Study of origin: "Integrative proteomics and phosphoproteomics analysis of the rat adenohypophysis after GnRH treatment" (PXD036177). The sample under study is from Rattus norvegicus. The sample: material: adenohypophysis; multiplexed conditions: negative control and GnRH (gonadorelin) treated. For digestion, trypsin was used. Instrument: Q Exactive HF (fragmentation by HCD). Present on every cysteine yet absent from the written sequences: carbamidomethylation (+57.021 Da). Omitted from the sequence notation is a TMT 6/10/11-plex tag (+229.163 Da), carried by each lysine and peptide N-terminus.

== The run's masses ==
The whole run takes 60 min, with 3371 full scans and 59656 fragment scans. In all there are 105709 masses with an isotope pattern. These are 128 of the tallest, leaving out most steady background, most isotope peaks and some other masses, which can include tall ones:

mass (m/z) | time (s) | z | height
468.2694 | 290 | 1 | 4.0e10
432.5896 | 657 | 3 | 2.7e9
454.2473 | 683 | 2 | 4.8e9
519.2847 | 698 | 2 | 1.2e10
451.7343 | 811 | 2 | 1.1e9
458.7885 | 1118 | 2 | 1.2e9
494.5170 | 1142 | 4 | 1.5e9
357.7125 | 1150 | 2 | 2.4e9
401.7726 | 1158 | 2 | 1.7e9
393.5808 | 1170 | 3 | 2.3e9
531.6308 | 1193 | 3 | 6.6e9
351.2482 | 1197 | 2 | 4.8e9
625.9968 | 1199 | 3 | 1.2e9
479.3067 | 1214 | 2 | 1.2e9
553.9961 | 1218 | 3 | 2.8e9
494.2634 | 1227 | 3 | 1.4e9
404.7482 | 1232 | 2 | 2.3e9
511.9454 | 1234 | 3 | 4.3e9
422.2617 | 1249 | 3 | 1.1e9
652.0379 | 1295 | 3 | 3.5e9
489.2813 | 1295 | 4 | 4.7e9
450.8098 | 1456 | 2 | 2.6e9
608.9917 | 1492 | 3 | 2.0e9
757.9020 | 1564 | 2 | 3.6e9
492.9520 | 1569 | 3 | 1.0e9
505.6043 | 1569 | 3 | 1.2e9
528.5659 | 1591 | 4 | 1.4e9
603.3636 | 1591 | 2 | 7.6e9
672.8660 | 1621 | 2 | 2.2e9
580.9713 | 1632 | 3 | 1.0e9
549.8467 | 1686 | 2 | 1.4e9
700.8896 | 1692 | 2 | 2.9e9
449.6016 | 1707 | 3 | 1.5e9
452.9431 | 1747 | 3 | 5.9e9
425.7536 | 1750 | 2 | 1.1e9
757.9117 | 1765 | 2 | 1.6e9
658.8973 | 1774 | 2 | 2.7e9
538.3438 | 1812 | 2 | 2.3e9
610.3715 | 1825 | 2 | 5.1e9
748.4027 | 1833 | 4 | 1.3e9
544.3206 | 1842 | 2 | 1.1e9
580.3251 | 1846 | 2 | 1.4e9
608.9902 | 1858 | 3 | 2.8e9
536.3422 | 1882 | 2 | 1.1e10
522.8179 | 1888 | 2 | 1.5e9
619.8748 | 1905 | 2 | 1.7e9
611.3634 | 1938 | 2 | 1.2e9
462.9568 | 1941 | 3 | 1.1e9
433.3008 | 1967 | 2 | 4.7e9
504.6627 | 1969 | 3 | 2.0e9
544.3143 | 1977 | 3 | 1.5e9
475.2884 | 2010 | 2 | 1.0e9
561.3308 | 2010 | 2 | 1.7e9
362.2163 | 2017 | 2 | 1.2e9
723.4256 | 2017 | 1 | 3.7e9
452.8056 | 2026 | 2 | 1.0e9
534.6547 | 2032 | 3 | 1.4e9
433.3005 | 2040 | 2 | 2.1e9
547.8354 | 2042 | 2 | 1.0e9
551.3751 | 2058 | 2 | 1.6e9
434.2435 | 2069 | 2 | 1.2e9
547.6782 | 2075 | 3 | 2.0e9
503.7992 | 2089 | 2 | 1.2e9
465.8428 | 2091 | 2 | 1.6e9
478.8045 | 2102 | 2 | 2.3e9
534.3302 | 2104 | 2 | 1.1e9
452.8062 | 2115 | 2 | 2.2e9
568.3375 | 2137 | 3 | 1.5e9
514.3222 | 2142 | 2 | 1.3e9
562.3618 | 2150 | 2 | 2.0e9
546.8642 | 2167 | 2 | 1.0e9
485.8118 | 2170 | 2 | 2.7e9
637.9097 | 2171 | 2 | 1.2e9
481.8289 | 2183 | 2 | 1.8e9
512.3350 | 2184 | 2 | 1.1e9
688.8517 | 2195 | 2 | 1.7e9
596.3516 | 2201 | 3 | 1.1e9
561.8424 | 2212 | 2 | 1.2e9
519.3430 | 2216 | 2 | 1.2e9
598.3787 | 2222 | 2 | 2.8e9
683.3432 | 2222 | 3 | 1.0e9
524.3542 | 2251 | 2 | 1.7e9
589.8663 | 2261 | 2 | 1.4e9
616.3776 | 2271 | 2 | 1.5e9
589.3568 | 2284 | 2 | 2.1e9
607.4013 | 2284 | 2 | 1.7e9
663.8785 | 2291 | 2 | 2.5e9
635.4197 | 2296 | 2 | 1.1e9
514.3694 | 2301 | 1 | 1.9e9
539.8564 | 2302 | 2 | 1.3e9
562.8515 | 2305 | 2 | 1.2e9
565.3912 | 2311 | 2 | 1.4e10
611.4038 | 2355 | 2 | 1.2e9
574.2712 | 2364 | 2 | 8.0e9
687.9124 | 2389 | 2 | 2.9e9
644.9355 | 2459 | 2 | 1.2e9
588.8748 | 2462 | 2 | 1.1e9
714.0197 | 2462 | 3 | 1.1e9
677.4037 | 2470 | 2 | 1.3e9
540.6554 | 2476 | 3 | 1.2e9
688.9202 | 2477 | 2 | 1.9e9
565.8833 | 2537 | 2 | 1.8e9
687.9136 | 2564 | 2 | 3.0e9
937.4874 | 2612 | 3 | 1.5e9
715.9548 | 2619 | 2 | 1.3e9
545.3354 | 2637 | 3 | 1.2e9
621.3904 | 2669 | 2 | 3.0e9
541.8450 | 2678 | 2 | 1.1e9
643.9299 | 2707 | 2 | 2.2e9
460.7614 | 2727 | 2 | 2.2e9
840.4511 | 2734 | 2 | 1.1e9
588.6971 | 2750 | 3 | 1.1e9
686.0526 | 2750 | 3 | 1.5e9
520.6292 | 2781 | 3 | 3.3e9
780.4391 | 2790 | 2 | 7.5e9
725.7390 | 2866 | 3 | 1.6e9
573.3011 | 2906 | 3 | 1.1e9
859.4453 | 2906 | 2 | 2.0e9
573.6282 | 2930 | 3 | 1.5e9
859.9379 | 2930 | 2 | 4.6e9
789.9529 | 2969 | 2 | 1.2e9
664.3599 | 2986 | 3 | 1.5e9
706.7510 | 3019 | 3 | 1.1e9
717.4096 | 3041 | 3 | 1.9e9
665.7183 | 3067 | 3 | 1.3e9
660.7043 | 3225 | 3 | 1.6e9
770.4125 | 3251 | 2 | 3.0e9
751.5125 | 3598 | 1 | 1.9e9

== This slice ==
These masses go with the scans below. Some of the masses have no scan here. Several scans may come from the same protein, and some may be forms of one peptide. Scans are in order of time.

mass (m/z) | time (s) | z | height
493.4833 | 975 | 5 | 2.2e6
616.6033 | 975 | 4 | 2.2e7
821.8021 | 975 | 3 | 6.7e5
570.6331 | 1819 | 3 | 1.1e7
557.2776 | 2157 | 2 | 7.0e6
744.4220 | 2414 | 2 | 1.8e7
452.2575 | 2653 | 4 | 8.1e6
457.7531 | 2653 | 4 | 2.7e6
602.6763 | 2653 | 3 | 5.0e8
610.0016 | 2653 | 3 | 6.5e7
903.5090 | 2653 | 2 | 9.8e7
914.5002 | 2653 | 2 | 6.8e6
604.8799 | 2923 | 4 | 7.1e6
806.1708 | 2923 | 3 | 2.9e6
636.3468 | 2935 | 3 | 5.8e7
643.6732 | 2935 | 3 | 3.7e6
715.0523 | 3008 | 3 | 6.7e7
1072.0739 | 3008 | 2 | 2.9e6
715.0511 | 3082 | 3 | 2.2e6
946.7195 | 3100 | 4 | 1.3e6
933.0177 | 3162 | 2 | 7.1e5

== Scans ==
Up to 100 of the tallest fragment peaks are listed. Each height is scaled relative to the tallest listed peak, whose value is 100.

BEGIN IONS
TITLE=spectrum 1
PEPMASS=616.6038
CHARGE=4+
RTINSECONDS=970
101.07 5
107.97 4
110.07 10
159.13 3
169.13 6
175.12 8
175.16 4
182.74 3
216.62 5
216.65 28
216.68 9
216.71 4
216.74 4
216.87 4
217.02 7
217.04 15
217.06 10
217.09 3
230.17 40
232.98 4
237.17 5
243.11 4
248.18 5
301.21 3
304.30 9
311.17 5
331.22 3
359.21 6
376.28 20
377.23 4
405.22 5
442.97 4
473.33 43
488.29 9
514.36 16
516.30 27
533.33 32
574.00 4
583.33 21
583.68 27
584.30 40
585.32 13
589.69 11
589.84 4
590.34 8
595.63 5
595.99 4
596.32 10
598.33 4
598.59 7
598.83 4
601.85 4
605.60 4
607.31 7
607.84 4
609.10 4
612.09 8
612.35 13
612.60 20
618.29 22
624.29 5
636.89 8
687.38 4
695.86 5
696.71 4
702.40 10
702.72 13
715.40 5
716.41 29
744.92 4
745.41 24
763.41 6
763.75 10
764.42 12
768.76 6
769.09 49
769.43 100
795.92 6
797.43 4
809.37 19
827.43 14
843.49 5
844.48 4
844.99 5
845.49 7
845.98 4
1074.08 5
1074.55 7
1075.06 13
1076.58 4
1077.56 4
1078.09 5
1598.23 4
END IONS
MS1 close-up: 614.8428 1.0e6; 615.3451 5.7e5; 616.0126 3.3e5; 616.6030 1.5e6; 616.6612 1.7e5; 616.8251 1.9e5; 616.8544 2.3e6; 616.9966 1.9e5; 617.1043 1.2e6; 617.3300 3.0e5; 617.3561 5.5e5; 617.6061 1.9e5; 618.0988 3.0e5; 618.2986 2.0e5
Best hit: ESGDKSEAQKPNEK, probability 0.98
Matched peaks:
immonium Q: 101.07
whole tag: 230.17
a1: 331.22
b1: 359.21
y1: 376.28
b5(2+): 488.29
b10(3+): 583.33
b7(2+): 596.32
prec-H2O(4+): 612.09
prec-NH3(4+): 612.35
prec-NH3(4+) M+1: 612.60
b4: 618.29
y7(2+): 636.89
b9(2+): 695.86
b13(3+): 696.71
y13(3+): 702.40
y4: 716.41
y9(2+): 744.92

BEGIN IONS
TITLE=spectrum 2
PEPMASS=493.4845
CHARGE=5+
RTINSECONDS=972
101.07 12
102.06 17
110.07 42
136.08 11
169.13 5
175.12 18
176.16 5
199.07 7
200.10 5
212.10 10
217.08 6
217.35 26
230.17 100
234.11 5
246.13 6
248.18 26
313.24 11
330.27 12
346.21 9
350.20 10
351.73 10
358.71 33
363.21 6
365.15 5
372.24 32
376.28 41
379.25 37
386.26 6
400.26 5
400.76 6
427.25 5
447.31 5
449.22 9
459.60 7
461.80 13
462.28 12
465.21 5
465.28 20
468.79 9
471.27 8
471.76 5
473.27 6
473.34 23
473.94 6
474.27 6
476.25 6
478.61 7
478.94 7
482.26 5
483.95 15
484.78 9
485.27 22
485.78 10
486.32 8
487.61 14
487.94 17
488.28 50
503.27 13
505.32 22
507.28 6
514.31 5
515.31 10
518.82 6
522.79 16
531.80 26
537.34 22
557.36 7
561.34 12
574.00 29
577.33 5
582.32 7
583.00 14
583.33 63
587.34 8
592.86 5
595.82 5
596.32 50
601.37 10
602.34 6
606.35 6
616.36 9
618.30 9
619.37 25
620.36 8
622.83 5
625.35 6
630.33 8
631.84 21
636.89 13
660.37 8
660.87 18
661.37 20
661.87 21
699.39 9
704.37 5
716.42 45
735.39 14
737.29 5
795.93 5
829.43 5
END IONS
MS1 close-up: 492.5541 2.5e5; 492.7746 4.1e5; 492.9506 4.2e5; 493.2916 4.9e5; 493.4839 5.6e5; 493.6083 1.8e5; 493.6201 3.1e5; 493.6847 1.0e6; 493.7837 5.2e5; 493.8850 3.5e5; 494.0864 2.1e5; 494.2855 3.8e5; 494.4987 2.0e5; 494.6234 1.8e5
The same neutral mass as scan 1, at another charge and at about the same time. Recurring here: scan 1's b5(2+), b7(2+), b10(3+), y1, y4 and y7(2+).
Best hit: ESGDKSEAQKPNEK, probability 0.99
Matched peaks:
immonium Q: 101.07
immonium E: 102.06
whole tag: 230.17
y4-NH3(2+): 350.20
y4(2+): 358.71
y1: 376.28
b5(2+): 488.28
b3: 503.27
y2: 505.32
b6-H2O(2+): 522.79
b6(2+): 531.80
y5(2+): 537.34
int(AQK): 557.36
b10(3+): 583.33
y6-NH3(2+): 592.86
b7(2+): 596.32
y6(2+): 601.37
y3-NH3: 602.34
b8-H2O(2+): 622.83
b8(2+): 631.84
y7(2+): 636.89
y4-NH3: 699.39
y4: 716.42

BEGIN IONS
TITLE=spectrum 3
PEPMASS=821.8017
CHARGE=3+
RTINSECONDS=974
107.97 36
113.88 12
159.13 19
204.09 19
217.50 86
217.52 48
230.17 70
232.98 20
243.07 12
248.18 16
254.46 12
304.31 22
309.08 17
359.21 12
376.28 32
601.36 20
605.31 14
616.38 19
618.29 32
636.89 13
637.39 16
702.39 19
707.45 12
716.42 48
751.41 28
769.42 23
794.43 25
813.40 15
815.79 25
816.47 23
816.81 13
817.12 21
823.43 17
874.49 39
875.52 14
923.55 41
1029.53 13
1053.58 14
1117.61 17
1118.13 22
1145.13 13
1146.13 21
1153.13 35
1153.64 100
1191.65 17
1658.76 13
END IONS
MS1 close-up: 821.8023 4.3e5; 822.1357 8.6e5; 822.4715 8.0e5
Same neutral mass as scan 1, at another charge and at about the same time. Recurring here: that scan's b1, b4, y1, y4, y7(2+) and y13(3+).
Best hit: ESGDKSEAQKPNEK, probability 0.90
Matched peaks:
whole tag: 230.17
b1: 359.21
y1: 376.28
b4: 618.29
y7(2+): 636.89
y7(2+) M+1: 637.39
y13(3+): 702.39
y4: 716.42
b10(2+): 874.49
y10(2+): 923.55

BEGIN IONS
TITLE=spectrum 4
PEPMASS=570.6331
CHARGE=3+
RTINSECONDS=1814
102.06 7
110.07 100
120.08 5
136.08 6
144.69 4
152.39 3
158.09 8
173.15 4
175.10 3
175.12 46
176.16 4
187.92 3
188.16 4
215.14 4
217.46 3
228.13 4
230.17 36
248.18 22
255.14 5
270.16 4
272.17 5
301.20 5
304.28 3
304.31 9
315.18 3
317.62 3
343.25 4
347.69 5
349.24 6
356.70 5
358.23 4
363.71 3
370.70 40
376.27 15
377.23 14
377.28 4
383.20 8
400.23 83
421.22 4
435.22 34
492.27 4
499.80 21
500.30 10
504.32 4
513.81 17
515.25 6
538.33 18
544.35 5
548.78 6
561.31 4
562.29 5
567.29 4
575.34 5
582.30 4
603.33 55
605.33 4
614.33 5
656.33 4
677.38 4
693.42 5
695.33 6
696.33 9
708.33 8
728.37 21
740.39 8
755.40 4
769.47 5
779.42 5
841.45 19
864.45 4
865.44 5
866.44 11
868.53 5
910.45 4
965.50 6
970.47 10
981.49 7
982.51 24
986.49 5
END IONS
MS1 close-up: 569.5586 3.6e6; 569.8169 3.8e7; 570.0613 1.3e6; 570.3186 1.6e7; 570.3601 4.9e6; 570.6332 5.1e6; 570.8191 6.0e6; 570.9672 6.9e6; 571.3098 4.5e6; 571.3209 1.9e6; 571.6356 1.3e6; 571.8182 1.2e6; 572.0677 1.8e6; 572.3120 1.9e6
Best hit: FPEHELNVDPQR, probability 0.99
Matched peaks:
immonium E: 102.06
immonium H: 110.07
immonium F: 120.08
y1-NH3: 158.09
y1: 175.12
whole tag: 230.17
a1: 349.24
b4(2+): 370.70
b1: 377.23
y3-NH3: 383.20
y3: 400.23
b5(2+): 435.22
y4: 515.25
b7(2+): 548.78
a3: 575.34
b3: 603.33
y5: 614.33
y6: 728.37
b4: 740.39
y7: 841.45

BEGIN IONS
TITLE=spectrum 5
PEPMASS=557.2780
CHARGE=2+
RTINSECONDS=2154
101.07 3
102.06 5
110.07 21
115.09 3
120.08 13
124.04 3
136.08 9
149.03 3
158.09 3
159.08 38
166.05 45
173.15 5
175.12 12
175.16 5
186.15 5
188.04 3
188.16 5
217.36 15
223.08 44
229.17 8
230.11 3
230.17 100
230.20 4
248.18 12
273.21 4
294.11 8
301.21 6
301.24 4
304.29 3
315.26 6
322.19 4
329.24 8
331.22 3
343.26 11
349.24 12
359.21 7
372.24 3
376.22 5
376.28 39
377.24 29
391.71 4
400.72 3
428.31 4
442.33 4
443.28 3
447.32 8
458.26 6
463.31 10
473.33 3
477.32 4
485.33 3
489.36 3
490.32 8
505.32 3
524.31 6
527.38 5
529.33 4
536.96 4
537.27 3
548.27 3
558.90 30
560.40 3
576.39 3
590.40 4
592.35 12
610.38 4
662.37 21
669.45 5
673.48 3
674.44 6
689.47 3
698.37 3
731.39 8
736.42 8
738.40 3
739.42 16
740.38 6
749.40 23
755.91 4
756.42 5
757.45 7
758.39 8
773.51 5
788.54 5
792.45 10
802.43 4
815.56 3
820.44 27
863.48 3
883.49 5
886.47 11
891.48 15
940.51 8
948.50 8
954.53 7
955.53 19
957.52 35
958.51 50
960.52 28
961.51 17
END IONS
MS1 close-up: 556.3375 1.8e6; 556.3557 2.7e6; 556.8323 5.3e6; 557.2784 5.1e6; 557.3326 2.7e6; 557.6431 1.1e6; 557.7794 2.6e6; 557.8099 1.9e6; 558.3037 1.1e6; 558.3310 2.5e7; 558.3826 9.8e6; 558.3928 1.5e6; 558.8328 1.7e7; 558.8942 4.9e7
Best hit: FLGDSAAGM(ox), probability 0.99
Matched peaks:
y1-CH4SO: 102.06
immonium F: 120.08
y2-CH4SO: 159.08
y1: 166.05
y2: 223.08
y3-CH4SO: 230.11
whole tag: 230.17
y3: 294.11
a1: 349.24
b1: 377.24
b2: 490.32
b3-H2O: 529.33
prec-H2O(2+): 548.27
b4: 662.37
b5-H2O: 731.39
b5: 749.40
a6: 792.45
b6-H2O: 802.43
b6: 820.44
a7: 863.48
b7: 891.48
b8: 948.50

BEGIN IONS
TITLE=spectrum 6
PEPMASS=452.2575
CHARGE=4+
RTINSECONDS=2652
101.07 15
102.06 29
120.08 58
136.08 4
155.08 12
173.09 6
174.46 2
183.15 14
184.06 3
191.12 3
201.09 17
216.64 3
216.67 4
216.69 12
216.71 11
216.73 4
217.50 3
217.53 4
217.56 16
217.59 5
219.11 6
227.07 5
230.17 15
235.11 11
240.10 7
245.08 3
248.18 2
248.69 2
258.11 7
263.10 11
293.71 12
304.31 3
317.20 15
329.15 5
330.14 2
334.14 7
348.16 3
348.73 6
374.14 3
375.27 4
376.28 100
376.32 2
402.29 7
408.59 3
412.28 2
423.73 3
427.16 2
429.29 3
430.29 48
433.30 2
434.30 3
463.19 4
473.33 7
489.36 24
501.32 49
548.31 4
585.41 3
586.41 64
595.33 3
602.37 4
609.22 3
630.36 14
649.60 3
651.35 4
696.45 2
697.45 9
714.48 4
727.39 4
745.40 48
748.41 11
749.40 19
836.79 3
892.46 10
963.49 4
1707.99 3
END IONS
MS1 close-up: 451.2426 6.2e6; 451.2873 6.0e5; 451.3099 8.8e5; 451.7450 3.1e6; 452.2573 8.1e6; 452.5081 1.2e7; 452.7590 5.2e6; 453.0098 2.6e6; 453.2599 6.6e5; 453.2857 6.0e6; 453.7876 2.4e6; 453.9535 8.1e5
Best hit: SLAEDFAEQPIK, probability 0.99
Matched peaks:
immonium Q: 101.07
immonium E: 102.06
immonium F: 120.08
int(AE-CO): 173.09
int(FA-CO): 191.12
int(AE): 201.09
int(FA): 219.11
int(ED-H2O): 227.07
whole tag: 230.17
int(DF-CO): 235.11
int(EQ-H2O): 240.10
int(ED): 245.08
int(EQ): 258.11
int(DF): 263.10
y3(2+): 293.71
b1: 317.20
int(AEQ): 329.15
int(DFA): 334.14
int(FAE): 348.16
y1: 376.28
a2: 402.29
b2-H2O: 412.28
b2: 430.29
int(AEDF): 463.19
a3: 473.33
y2: 489.36
b3: 501.32
y3: 586.41
b4: 630.36
y4-NH3: 697.45
y4: 714.48
b5-H2O: 727.39
b5: 745.40
b6: 892.46
b7: 963.49

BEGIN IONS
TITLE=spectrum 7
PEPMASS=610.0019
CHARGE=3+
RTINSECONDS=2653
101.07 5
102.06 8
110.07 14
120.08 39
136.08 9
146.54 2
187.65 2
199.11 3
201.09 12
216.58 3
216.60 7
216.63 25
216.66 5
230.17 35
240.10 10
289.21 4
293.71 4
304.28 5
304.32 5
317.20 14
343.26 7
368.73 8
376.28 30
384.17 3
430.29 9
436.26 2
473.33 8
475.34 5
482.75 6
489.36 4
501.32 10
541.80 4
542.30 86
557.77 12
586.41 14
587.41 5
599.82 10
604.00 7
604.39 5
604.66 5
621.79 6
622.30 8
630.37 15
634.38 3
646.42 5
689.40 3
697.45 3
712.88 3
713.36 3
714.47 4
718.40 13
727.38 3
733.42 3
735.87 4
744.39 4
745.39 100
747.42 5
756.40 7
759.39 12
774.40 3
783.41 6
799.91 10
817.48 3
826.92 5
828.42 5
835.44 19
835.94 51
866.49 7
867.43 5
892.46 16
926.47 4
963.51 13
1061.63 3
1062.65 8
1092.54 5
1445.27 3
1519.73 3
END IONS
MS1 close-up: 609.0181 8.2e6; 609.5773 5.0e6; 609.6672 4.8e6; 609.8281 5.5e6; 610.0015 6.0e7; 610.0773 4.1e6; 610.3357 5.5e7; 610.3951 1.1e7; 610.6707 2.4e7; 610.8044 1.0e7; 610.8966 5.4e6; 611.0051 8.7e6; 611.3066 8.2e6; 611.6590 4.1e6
Compared with scan 6, this peptide measures about 21.98 Da heavier. The peaks in common include that scan's b5, b6, b7, y1, y2, y3, y3(2+) and y4.
Best hit: SLAEDFAEQPIK, carrying a sodium ion in place of a proton (+21.982 Da) at an undetermined site, probability 0.90
Matched peaks:
immonium Q: 101.07
immonium E: 102.06
immonium F: 120.08
int(AE): 201.09
whole tag: 230.17
a1: 289.21
y3(2+): 293.71
b1: 317.20
y1: 376.28
b2: 430.29
a3: 473.33
y2: 489.36
b3: 501.32
y7(2+): 542.30
y3: 586.41
y8(2+): 599.82
prec-H2O(3+): 604.00
b4: 630.37
y4-NH3: 697.45
y4: 714.47
b5-H2O: 727.38
b5: 745.39
y11(2+): 756.40
b6: 892.46
b7: 963.51

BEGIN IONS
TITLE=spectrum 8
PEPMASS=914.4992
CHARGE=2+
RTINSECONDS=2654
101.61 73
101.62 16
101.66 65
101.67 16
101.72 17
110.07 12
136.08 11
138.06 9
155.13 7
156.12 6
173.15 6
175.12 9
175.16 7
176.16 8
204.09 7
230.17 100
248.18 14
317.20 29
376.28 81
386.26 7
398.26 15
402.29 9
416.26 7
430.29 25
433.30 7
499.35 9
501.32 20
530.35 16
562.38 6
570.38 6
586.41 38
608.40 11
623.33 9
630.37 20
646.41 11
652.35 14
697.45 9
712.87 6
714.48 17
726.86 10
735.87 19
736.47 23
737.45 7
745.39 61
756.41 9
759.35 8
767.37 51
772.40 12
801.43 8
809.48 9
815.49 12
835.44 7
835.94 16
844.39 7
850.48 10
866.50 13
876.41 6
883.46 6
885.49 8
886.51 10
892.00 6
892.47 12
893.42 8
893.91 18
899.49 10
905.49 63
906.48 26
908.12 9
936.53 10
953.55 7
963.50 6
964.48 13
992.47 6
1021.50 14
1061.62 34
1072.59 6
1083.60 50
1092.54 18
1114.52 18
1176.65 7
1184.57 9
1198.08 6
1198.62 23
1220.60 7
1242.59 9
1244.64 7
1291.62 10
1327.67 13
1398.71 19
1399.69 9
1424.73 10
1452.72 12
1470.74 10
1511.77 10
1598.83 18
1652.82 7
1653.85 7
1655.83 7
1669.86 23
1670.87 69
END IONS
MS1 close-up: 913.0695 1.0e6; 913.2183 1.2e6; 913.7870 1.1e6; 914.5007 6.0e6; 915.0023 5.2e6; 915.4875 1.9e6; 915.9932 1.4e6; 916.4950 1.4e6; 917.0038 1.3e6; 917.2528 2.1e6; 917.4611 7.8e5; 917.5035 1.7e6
The same neutral mass as scan 7, at another charge and at about the same time. The peaks in common include that scan's b4, b5, b6, b7, y1, y3, y4 and y11(2+).
Best hit: SLAEDFAEQPIK, carrying a sodium ion in place of a proton (+21.982 Da) at an undetermined site, probability 0.90
Matched peaks:
whole tag: 230.17
b1: 317.20
y1: 376.28
a2: 402.29
b2: 430.29
b3: 501.32
y3: 586.41
b4: 630.37
y4-NH3: 697.45
y4: 714.48
b5: 745.39
y11(2+): 756.41
b6: 892.47
prec-H2O(2+): 905.49
y6: 936.53
b7: 963.50
y7: 1083.60
b8: 1114.52
y8: 1198.62
b9: 1242.59
y9: 1327.67
y10: 1398.71
a11: 1424.73
b11: 1452.72
y11: 1511.77

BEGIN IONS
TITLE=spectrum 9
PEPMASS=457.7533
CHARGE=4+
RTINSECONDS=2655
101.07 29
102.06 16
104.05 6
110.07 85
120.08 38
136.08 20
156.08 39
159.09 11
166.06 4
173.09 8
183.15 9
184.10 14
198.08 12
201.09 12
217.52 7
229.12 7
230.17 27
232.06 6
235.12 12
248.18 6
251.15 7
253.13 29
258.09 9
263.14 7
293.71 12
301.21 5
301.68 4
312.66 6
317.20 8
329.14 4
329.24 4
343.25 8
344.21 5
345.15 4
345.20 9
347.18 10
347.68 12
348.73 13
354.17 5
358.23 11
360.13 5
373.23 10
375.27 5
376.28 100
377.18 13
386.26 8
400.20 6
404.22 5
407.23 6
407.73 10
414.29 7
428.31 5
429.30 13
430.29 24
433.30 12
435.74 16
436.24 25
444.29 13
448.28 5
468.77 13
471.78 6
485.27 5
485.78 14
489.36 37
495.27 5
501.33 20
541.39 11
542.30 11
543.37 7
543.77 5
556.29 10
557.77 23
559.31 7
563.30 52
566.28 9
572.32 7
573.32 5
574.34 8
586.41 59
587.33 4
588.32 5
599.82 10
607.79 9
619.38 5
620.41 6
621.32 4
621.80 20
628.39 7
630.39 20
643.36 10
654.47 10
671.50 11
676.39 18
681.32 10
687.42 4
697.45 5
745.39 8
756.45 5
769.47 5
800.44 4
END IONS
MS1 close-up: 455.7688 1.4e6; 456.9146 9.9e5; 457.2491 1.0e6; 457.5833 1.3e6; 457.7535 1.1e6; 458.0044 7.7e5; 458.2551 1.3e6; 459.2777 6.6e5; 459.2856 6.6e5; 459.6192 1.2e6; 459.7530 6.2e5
The same neutral mass as scan 7, at another charge and at about the same time. Shared peaks include that scan's b3, b5, y1, y2, y3, y3(2+), y7(2+) and y8(2+).
Best hit: SLAEDFAEQPIK with a sodium ion in place of a proton (+21.982 Da) (unlocalised), probability 0.90
Matched peaks:
immonium Q: 101.07
immonium E: 102.06
immonium F: 120.08
whole tag: 230.17
y3(2+): 293.71
b1: 317.20
y1: 376.28
b2: 430.29
y6(2+): 468.77
y2: 489.36
b3: 501.33
y7(2+): 542.30
y3: 586.41
y8(2+): 599.82
y4-NH3: 697.45
b5: 745.39

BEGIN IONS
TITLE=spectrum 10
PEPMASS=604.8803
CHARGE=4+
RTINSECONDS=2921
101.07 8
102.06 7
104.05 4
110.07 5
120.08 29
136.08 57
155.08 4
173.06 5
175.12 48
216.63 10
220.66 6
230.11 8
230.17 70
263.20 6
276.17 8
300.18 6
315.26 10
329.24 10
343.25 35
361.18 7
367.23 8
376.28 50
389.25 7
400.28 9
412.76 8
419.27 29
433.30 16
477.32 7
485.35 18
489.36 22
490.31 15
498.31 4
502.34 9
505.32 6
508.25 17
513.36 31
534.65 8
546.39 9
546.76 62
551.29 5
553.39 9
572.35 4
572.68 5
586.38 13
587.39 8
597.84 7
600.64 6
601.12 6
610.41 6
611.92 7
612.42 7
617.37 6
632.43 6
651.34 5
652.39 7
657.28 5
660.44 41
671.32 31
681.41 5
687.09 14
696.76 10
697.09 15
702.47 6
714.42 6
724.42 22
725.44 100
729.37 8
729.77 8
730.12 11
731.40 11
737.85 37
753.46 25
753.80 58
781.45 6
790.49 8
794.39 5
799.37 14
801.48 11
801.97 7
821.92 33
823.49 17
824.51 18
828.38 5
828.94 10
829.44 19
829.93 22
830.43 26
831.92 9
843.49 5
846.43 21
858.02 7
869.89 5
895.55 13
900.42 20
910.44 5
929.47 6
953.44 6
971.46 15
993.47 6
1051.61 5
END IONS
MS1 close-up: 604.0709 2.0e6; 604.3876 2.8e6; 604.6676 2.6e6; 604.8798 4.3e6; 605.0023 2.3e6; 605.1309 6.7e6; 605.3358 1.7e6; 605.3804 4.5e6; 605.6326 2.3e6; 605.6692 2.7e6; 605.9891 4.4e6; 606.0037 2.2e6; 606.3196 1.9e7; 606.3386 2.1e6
Best hit: VAIVKPGVPMEIVLNK with a sodium ion in place of a proton (+21.982 Da); the site is not settled, probability 0.90
Matched peaks:
immonium M: 104.05
whole tag: 230.17
b1: 329.24
y1: 376.28
b2: 400.28
b5(2+): 485.35
y2: 490.31
b3: 513.36
y3-NH3: 586.38
y8(2+): 597.84
b8(2+): 611.92
b4: 612.42
b9(2+): 660.44
y15(3+): 696.76
y15(3+) M+1: 697.09
y4: 702.47
y11(2+): 724.42
b11(2+): 801.48
b12(2+): 858.02

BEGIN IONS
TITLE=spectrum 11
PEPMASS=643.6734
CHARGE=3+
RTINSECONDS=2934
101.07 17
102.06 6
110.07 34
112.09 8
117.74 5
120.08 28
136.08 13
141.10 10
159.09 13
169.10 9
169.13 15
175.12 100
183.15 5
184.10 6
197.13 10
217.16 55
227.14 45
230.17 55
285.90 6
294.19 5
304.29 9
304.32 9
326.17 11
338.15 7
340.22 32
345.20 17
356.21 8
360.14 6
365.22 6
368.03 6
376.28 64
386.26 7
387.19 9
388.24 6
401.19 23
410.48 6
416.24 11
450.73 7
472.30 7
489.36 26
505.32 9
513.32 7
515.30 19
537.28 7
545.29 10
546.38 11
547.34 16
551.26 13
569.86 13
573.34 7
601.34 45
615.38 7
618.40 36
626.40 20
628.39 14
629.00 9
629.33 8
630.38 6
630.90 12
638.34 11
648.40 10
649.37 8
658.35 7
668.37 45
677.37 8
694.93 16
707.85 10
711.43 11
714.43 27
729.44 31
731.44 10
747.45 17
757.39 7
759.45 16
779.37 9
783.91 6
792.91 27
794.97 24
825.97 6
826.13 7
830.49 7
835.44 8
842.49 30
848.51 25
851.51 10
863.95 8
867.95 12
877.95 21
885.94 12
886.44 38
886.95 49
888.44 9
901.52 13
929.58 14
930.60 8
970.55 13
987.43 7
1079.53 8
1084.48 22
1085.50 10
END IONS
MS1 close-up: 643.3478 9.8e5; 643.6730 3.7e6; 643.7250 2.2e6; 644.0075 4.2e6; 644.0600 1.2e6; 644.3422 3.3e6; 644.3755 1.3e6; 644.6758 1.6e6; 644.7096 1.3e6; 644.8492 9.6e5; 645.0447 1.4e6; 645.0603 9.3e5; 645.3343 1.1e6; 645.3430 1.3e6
Best hit: DAVITVPAFFNQAER and a sodium ion in place of a proton (+21.982 Da), position not fixed by the fragments, probability 0.90
Matched peaks:
immonium Q: 101.07
immonium R-NH3: 112.09
immonium F: 120.08
y1: 175.12
whole tag: 230.17
b1: 345.20
a2: 388.24
b2: 416.24
b3: 515.30
y9(2+): 551.26
b4: 628.39
y12(2+): 707.85
b5-H2O: 711.43
y13(2+): 757.39
y14-H2O(2+): 783.91
y14(2+): 792.91
y8-NH3: 987.43
y9-NH3: 1084.48

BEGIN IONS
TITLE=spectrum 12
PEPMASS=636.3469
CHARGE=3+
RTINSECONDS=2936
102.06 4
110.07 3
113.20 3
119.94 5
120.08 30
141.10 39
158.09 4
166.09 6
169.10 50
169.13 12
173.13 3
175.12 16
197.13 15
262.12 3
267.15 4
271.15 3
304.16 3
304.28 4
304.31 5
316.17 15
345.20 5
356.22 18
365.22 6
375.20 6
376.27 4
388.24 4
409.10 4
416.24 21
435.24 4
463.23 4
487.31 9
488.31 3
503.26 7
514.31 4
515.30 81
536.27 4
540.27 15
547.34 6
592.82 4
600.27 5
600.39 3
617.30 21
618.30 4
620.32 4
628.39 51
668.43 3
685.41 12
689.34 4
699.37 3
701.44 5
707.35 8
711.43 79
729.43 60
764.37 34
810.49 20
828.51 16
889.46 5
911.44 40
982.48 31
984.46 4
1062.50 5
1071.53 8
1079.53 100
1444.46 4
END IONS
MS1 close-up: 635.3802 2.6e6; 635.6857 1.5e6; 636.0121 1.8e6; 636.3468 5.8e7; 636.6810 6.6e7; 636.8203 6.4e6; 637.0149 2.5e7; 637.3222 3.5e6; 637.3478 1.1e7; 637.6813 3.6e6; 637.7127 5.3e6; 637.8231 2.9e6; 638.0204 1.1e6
Against scan 11, the neutral mass is about 21.98 Da lighter. Recurring here: scan 11's b1, b2, b3, b4 and y1. Shifted by that mass, divided by the ion's charge: that scan's y9(2+) to 540.27.
Best hit: DAVITVPAFFNQAER, probability 0.99
Matched peaks:
immonium E: 102.06
immonium F: 120.08
int(PA-CO): 141.10
y1-NH3: 158.09
int(PA): 169.10
int(VP-CO): 169.13
y1: 175.12
int(VP): 197.13
int(FN): 262.12
y2: 304.16
int(PAF): 316.17
b1: 345.20
y3: 375.20
a2: 388.24
b2: 416.24
int(PAFF): 463.23
a3: 487.31
y4: 503.26
b3: 515.30
y9(2+): 540.27
y5-NH3: 600.27
a4: 600.39
y5: 617.30
b4: 628.39
a5: 701.44
b5-H2O: 711.43
b5: 729.43
y6: 764.37
b6-H2O: 810.49
b6: 828.51
y7: 911.44
y8: 982.48
y9-NH3: 1062.50
y9: 1079.53

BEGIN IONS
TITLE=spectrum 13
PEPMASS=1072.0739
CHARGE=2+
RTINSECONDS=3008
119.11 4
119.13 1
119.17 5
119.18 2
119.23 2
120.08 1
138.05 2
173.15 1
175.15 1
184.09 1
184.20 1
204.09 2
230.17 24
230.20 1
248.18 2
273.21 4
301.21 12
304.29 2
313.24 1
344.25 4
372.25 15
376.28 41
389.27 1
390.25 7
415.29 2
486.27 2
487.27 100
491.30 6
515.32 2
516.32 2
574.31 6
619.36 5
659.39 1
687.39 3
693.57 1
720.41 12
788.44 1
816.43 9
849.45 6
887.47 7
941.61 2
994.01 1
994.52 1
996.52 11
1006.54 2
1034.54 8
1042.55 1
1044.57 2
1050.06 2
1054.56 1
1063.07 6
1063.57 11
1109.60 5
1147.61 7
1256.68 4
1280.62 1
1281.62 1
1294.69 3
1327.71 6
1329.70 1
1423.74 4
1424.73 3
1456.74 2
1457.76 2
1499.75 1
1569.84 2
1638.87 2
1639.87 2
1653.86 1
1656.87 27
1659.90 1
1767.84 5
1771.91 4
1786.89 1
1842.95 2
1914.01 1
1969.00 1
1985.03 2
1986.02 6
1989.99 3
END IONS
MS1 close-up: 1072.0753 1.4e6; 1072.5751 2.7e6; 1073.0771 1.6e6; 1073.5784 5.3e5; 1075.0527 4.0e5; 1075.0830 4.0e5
Best hit: AAN(deam)SLEAFIFETQDK, probability 0.99
Matched peaks:
immonium F: 120.08
whole tag: 230.17
a1: 273.21
b1: 301.21
a2: 344.25
b2: 372.25
y1: 376.28
b3: 487.27
y2: 491.30
b4: 574.31
y3: 619.36
a5: 659.39
b5: 687.39
y4: 720.41
a6: 788.44
b6: 816.43
y5: 849.45
b7: 887.47
y6: 996.52
a8: 1006.54
b8: 1034.54
prec-H2O(2+): 1063.07
prec-NH3(2+): 1063.57
y7: 1109.60
b9: 1147.61
y8: 1256.68
b10: 1294.69
y9: 1327.71
b11: 1423.74
y10: 1456.74
y11: 1569.84
y12-H2O: 1638.87
y12-H2O M+1: 1639.87
y12: 1656.87
y13: 1771.91
y14: 1842.95

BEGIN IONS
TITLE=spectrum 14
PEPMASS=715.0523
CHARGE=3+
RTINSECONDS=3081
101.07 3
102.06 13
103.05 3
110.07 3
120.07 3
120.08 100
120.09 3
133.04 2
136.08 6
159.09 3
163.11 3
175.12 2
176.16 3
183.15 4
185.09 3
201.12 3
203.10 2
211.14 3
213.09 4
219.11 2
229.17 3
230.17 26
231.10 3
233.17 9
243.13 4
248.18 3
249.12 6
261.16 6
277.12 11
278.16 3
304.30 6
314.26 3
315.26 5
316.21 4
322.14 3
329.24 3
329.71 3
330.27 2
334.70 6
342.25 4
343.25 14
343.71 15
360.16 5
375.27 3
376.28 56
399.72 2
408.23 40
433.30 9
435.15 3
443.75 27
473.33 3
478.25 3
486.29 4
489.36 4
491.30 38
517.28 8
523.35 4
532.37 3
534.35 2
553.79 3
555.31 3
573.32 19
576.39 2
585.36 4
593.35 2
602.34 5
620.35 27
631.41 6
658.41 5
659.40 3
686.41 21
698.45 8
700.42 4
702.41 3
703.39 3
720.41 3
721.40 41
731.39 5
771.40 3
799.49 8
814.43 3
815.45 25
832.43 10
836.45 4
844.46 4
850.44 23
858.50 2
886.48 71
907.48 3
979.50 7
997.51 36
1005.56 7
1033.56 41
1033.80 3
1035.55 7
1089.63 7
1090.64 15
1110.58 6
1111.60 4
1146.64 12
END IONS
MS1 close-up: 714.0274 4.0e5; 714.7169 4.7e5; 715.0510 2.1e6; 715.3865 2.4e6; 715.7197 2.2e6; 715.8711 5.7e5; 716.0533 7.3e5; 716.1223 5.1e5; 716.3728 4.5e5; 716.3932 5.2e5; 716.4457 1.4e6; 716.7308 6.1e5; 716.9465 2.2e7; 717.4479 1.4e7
Best hit: AANSLEAFIFETQ(deam)DK, probability 0.99
Matched peaks:
immonium E: 102.06
immonium F: 120.08
int(SL): 201.12
int(ET-CO): 203.10
int(ET-H2O): 213.09
int(AF): 219.11
whole tag: 230.17
int(ET): 231.10
int(FI-CO): 233.17
int(LE): 243.13
int(FE-CO): 249.12
int(FI): 261.16
int(FE): 277.12
y1: 376.28
int(FIF): 408.23
b3: 486.29
y2: 491.30
b4-H2O: 555.31
b4: 573.32
y3-H2O: 602.34
y3: 620.35
a5: 658.41
b5: 686.41
y4-H2O: 703.39
y4: 721.40
b6: 815.45
y5-H2O: 832.43
y5: 850.44
b7: 886.48
y6-H2O: 979.50
y6: 997.51
a8: 1005.56
b8: 1033.56
y7: 1110.58
b9: 1146.64

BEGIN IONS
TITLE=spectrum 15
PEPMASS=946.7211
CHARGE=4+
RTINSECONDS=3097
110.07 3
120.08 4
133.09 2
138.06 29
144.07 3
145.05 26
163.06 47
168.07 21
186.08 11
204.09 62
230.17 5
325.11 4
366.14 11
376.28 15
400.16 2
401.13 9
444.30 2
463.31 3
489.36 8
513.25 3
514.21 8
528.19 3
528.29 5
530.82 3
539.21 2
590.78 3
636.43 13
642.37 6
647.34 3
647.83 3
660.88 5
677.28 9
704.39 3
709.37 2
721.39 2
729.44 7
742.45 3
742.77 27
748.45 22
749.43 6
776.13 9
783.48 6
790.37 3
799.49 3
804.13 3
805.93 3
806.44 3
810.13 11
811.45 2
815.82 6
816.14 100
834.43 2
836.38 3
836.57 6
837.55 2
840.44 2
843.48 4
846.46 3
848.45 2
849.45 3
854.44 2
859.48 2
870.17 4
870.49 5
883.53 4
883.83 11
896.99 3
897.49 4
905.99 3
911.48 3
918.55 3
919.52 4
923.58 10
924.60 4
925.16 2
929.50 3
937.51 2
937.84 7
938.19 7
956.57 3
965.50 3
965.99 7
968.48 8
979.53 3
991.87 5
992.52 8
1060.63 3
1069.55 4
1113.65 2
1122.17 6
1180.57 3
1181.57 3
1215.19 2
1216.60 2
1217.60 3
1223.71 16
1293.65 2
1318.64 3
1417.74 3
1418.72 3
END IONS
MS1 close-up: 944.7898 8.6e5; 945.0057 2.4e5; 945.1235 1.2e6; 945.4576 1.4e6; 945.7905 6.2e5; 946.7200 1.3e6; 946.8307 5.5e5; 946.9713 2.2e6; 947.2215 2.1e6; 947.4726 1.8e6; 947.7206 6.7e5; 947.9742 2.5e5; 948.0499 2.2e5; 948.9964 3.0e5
Best hit: LSALDNLLN(HexNAc2Hex7)HSSIFLK, probability 0.90
Matched peaks:
immonium H: 110.07
immonium F: 120.08
ox HexNAc fragment: 138.06
ox HexNAc fragment: 144.07
ox HexNAc-2H2O: 168.07
ox HexNAc-H2O: 186.08
ox HexNAc: 204.09
whole tag: 230.17
ox HexHexNAc: 366.14
y1: 376.28
y2: 489.36
ox Hex2HexNAc: 528.19
y7(2+): 530.82
y3: 636.43
b10(2+): 660.88
b5: 729.44
Y0(3+): 748.45
y11-NH3(2+): 749.43
Y1(3+): 816.14
b6: 843.48
Y2(3+): 883.83
y6: 923.58
Y3(3+): 937.84
b7: 956.57
Y4(3+): 991.87
y7: 1060.63
Y0(2+): 1122.17
Y1(2+): 1223.71

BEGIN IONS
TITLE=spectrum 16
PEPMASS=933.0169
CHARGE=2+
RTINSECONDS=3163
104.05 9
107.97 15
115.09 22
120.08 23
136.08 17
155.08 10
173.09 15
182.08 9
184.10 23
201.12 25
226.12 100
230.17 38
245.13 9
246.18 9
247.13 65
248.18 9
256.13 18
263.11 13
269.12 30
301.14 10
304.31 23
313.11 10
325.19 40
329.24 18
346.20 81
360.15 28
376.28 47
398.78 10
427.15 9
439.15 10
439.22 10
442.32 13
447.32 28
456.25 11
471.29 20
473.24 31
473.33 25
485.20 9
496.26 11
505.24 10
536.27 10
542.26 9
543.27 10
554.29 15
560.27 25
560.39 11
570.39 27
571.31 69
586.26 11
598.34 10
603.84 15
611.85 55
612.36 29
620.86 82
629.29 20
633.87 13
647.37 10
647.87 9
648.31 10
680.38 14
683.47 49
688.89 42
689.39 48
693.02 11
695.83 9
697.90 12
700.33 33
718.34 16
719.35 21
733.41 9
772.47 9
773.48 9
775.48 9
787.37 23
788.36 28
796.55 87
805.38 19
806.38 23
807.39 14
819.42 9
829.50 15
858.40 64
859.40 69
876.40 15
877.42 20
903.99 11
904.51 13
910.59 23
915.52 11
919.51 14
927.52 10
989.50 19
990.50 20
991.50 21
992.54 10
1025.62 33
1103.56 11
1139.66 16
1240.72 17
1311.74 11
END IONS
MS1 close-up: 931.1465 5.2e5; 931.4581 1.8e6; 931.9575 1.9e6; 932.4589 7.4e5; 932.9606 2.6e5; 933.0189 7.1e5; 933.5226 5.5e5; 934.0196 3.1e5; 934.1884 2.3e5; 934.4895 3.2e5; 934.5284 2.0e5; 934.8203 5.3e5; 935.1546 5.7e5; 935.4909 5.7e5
Best hit: VLQLINDNTATALSY, probability 0.99
Matched peaks:
immonium Y: 136.08
y1: 182.08
whole tag: 230.17
y2: 269.12
b1: 329.24
b2: 442.32
y5-H2O: 536.27
y5: 554.29
b3: 570.39
b4: 683.47
b5: 796.55
b6: 910.59
b7: 1025.62
b8: 1139.66
b9: 1240.72
b10: 1311.74

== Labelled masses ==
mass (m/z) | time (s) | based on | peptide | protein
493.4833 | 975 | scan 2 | ESGDKSEAQKPNEK | Hyou1
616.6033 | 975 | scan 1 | ESGDKSEAQKPNEK | Hyou1
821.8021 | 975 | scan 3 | ESGDKSEAQKPNEK | Hyou1
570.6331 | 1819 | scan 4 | FPEHELNVDPQR | Hyou1
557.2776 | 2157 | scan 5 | FLGDSAAGM(ox) | Hyou1
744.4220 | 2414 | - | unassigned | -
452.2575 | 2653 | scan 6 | SLAEDFAEQPIK | Hyou1
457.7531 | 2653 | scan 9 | SLAEDFAEQPIK, carrying a sodium ion in place of a proton (+21.982 Da) at an undetermined site | Hyou1
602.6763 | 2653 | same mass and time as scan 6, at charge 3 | SLAEDFAEQPIK | Hyou1
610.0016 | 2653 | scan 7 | SLAEDFAEQPIK, carrying a sodium ion in place of a proton (+21.982 Da) at an undetermined site | Hyou1
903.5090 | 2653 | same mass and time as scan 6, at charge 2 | SLAEDFAEQPIK | Hyou1
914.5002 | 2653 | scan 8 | SLAEDFAEQPIK, carrying a sodium ion in place of a proton (+21.982 Da) at an undetermined site | Hyou1
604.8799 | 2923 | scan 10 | VAIVKPGVPMEIVLNK with a sodium ion in place of a proton (+21.982 Da) (unlocalised) | Hyou1
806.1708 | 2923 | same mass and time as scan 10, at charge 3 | VAIVKPGVPMEIVLNK with a sodium ion in place of a proton (+21.982 Da); the site is not settled | Hyou1
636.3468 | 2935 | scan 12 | DAVITVPAFFNQAER | Hyou1
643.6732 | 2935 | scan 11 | DAVITVPAFFNQAER, carrying a sodium ion in place of a proton (+21.982 Da) at an undetermined site | Hyou1
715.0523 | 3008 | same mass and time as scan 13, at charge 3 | AAN(deam)SLEAFIFETQDK | Hyou1
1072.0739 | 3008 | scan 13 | AAN(deam)SLEAFIFETQDK | Hyou1
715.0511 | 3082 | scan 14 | AANSLEAFIFETQ(deam)DK | Hyou1
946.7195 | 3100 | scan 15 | LSALDNLLN(HexNAc2Hex7)HSSIFLK | Hyou1
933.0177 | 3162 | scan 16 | VLQLINDNTATALSY | Hyou1

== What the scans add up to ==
- Scans 1, 2, 3, 4, 5, 6, 7, 8, 9, 10, 11, 12, 13, 14, 15 and 16: 9 peptides of Hypoxia up-regulated protein 1 (Hyou1, Q63617). These scans cover residues 47-62, 80-88, 120-131, 159-185, 199-213, 656-669, 739-753 and 822-837 of its 999 residues.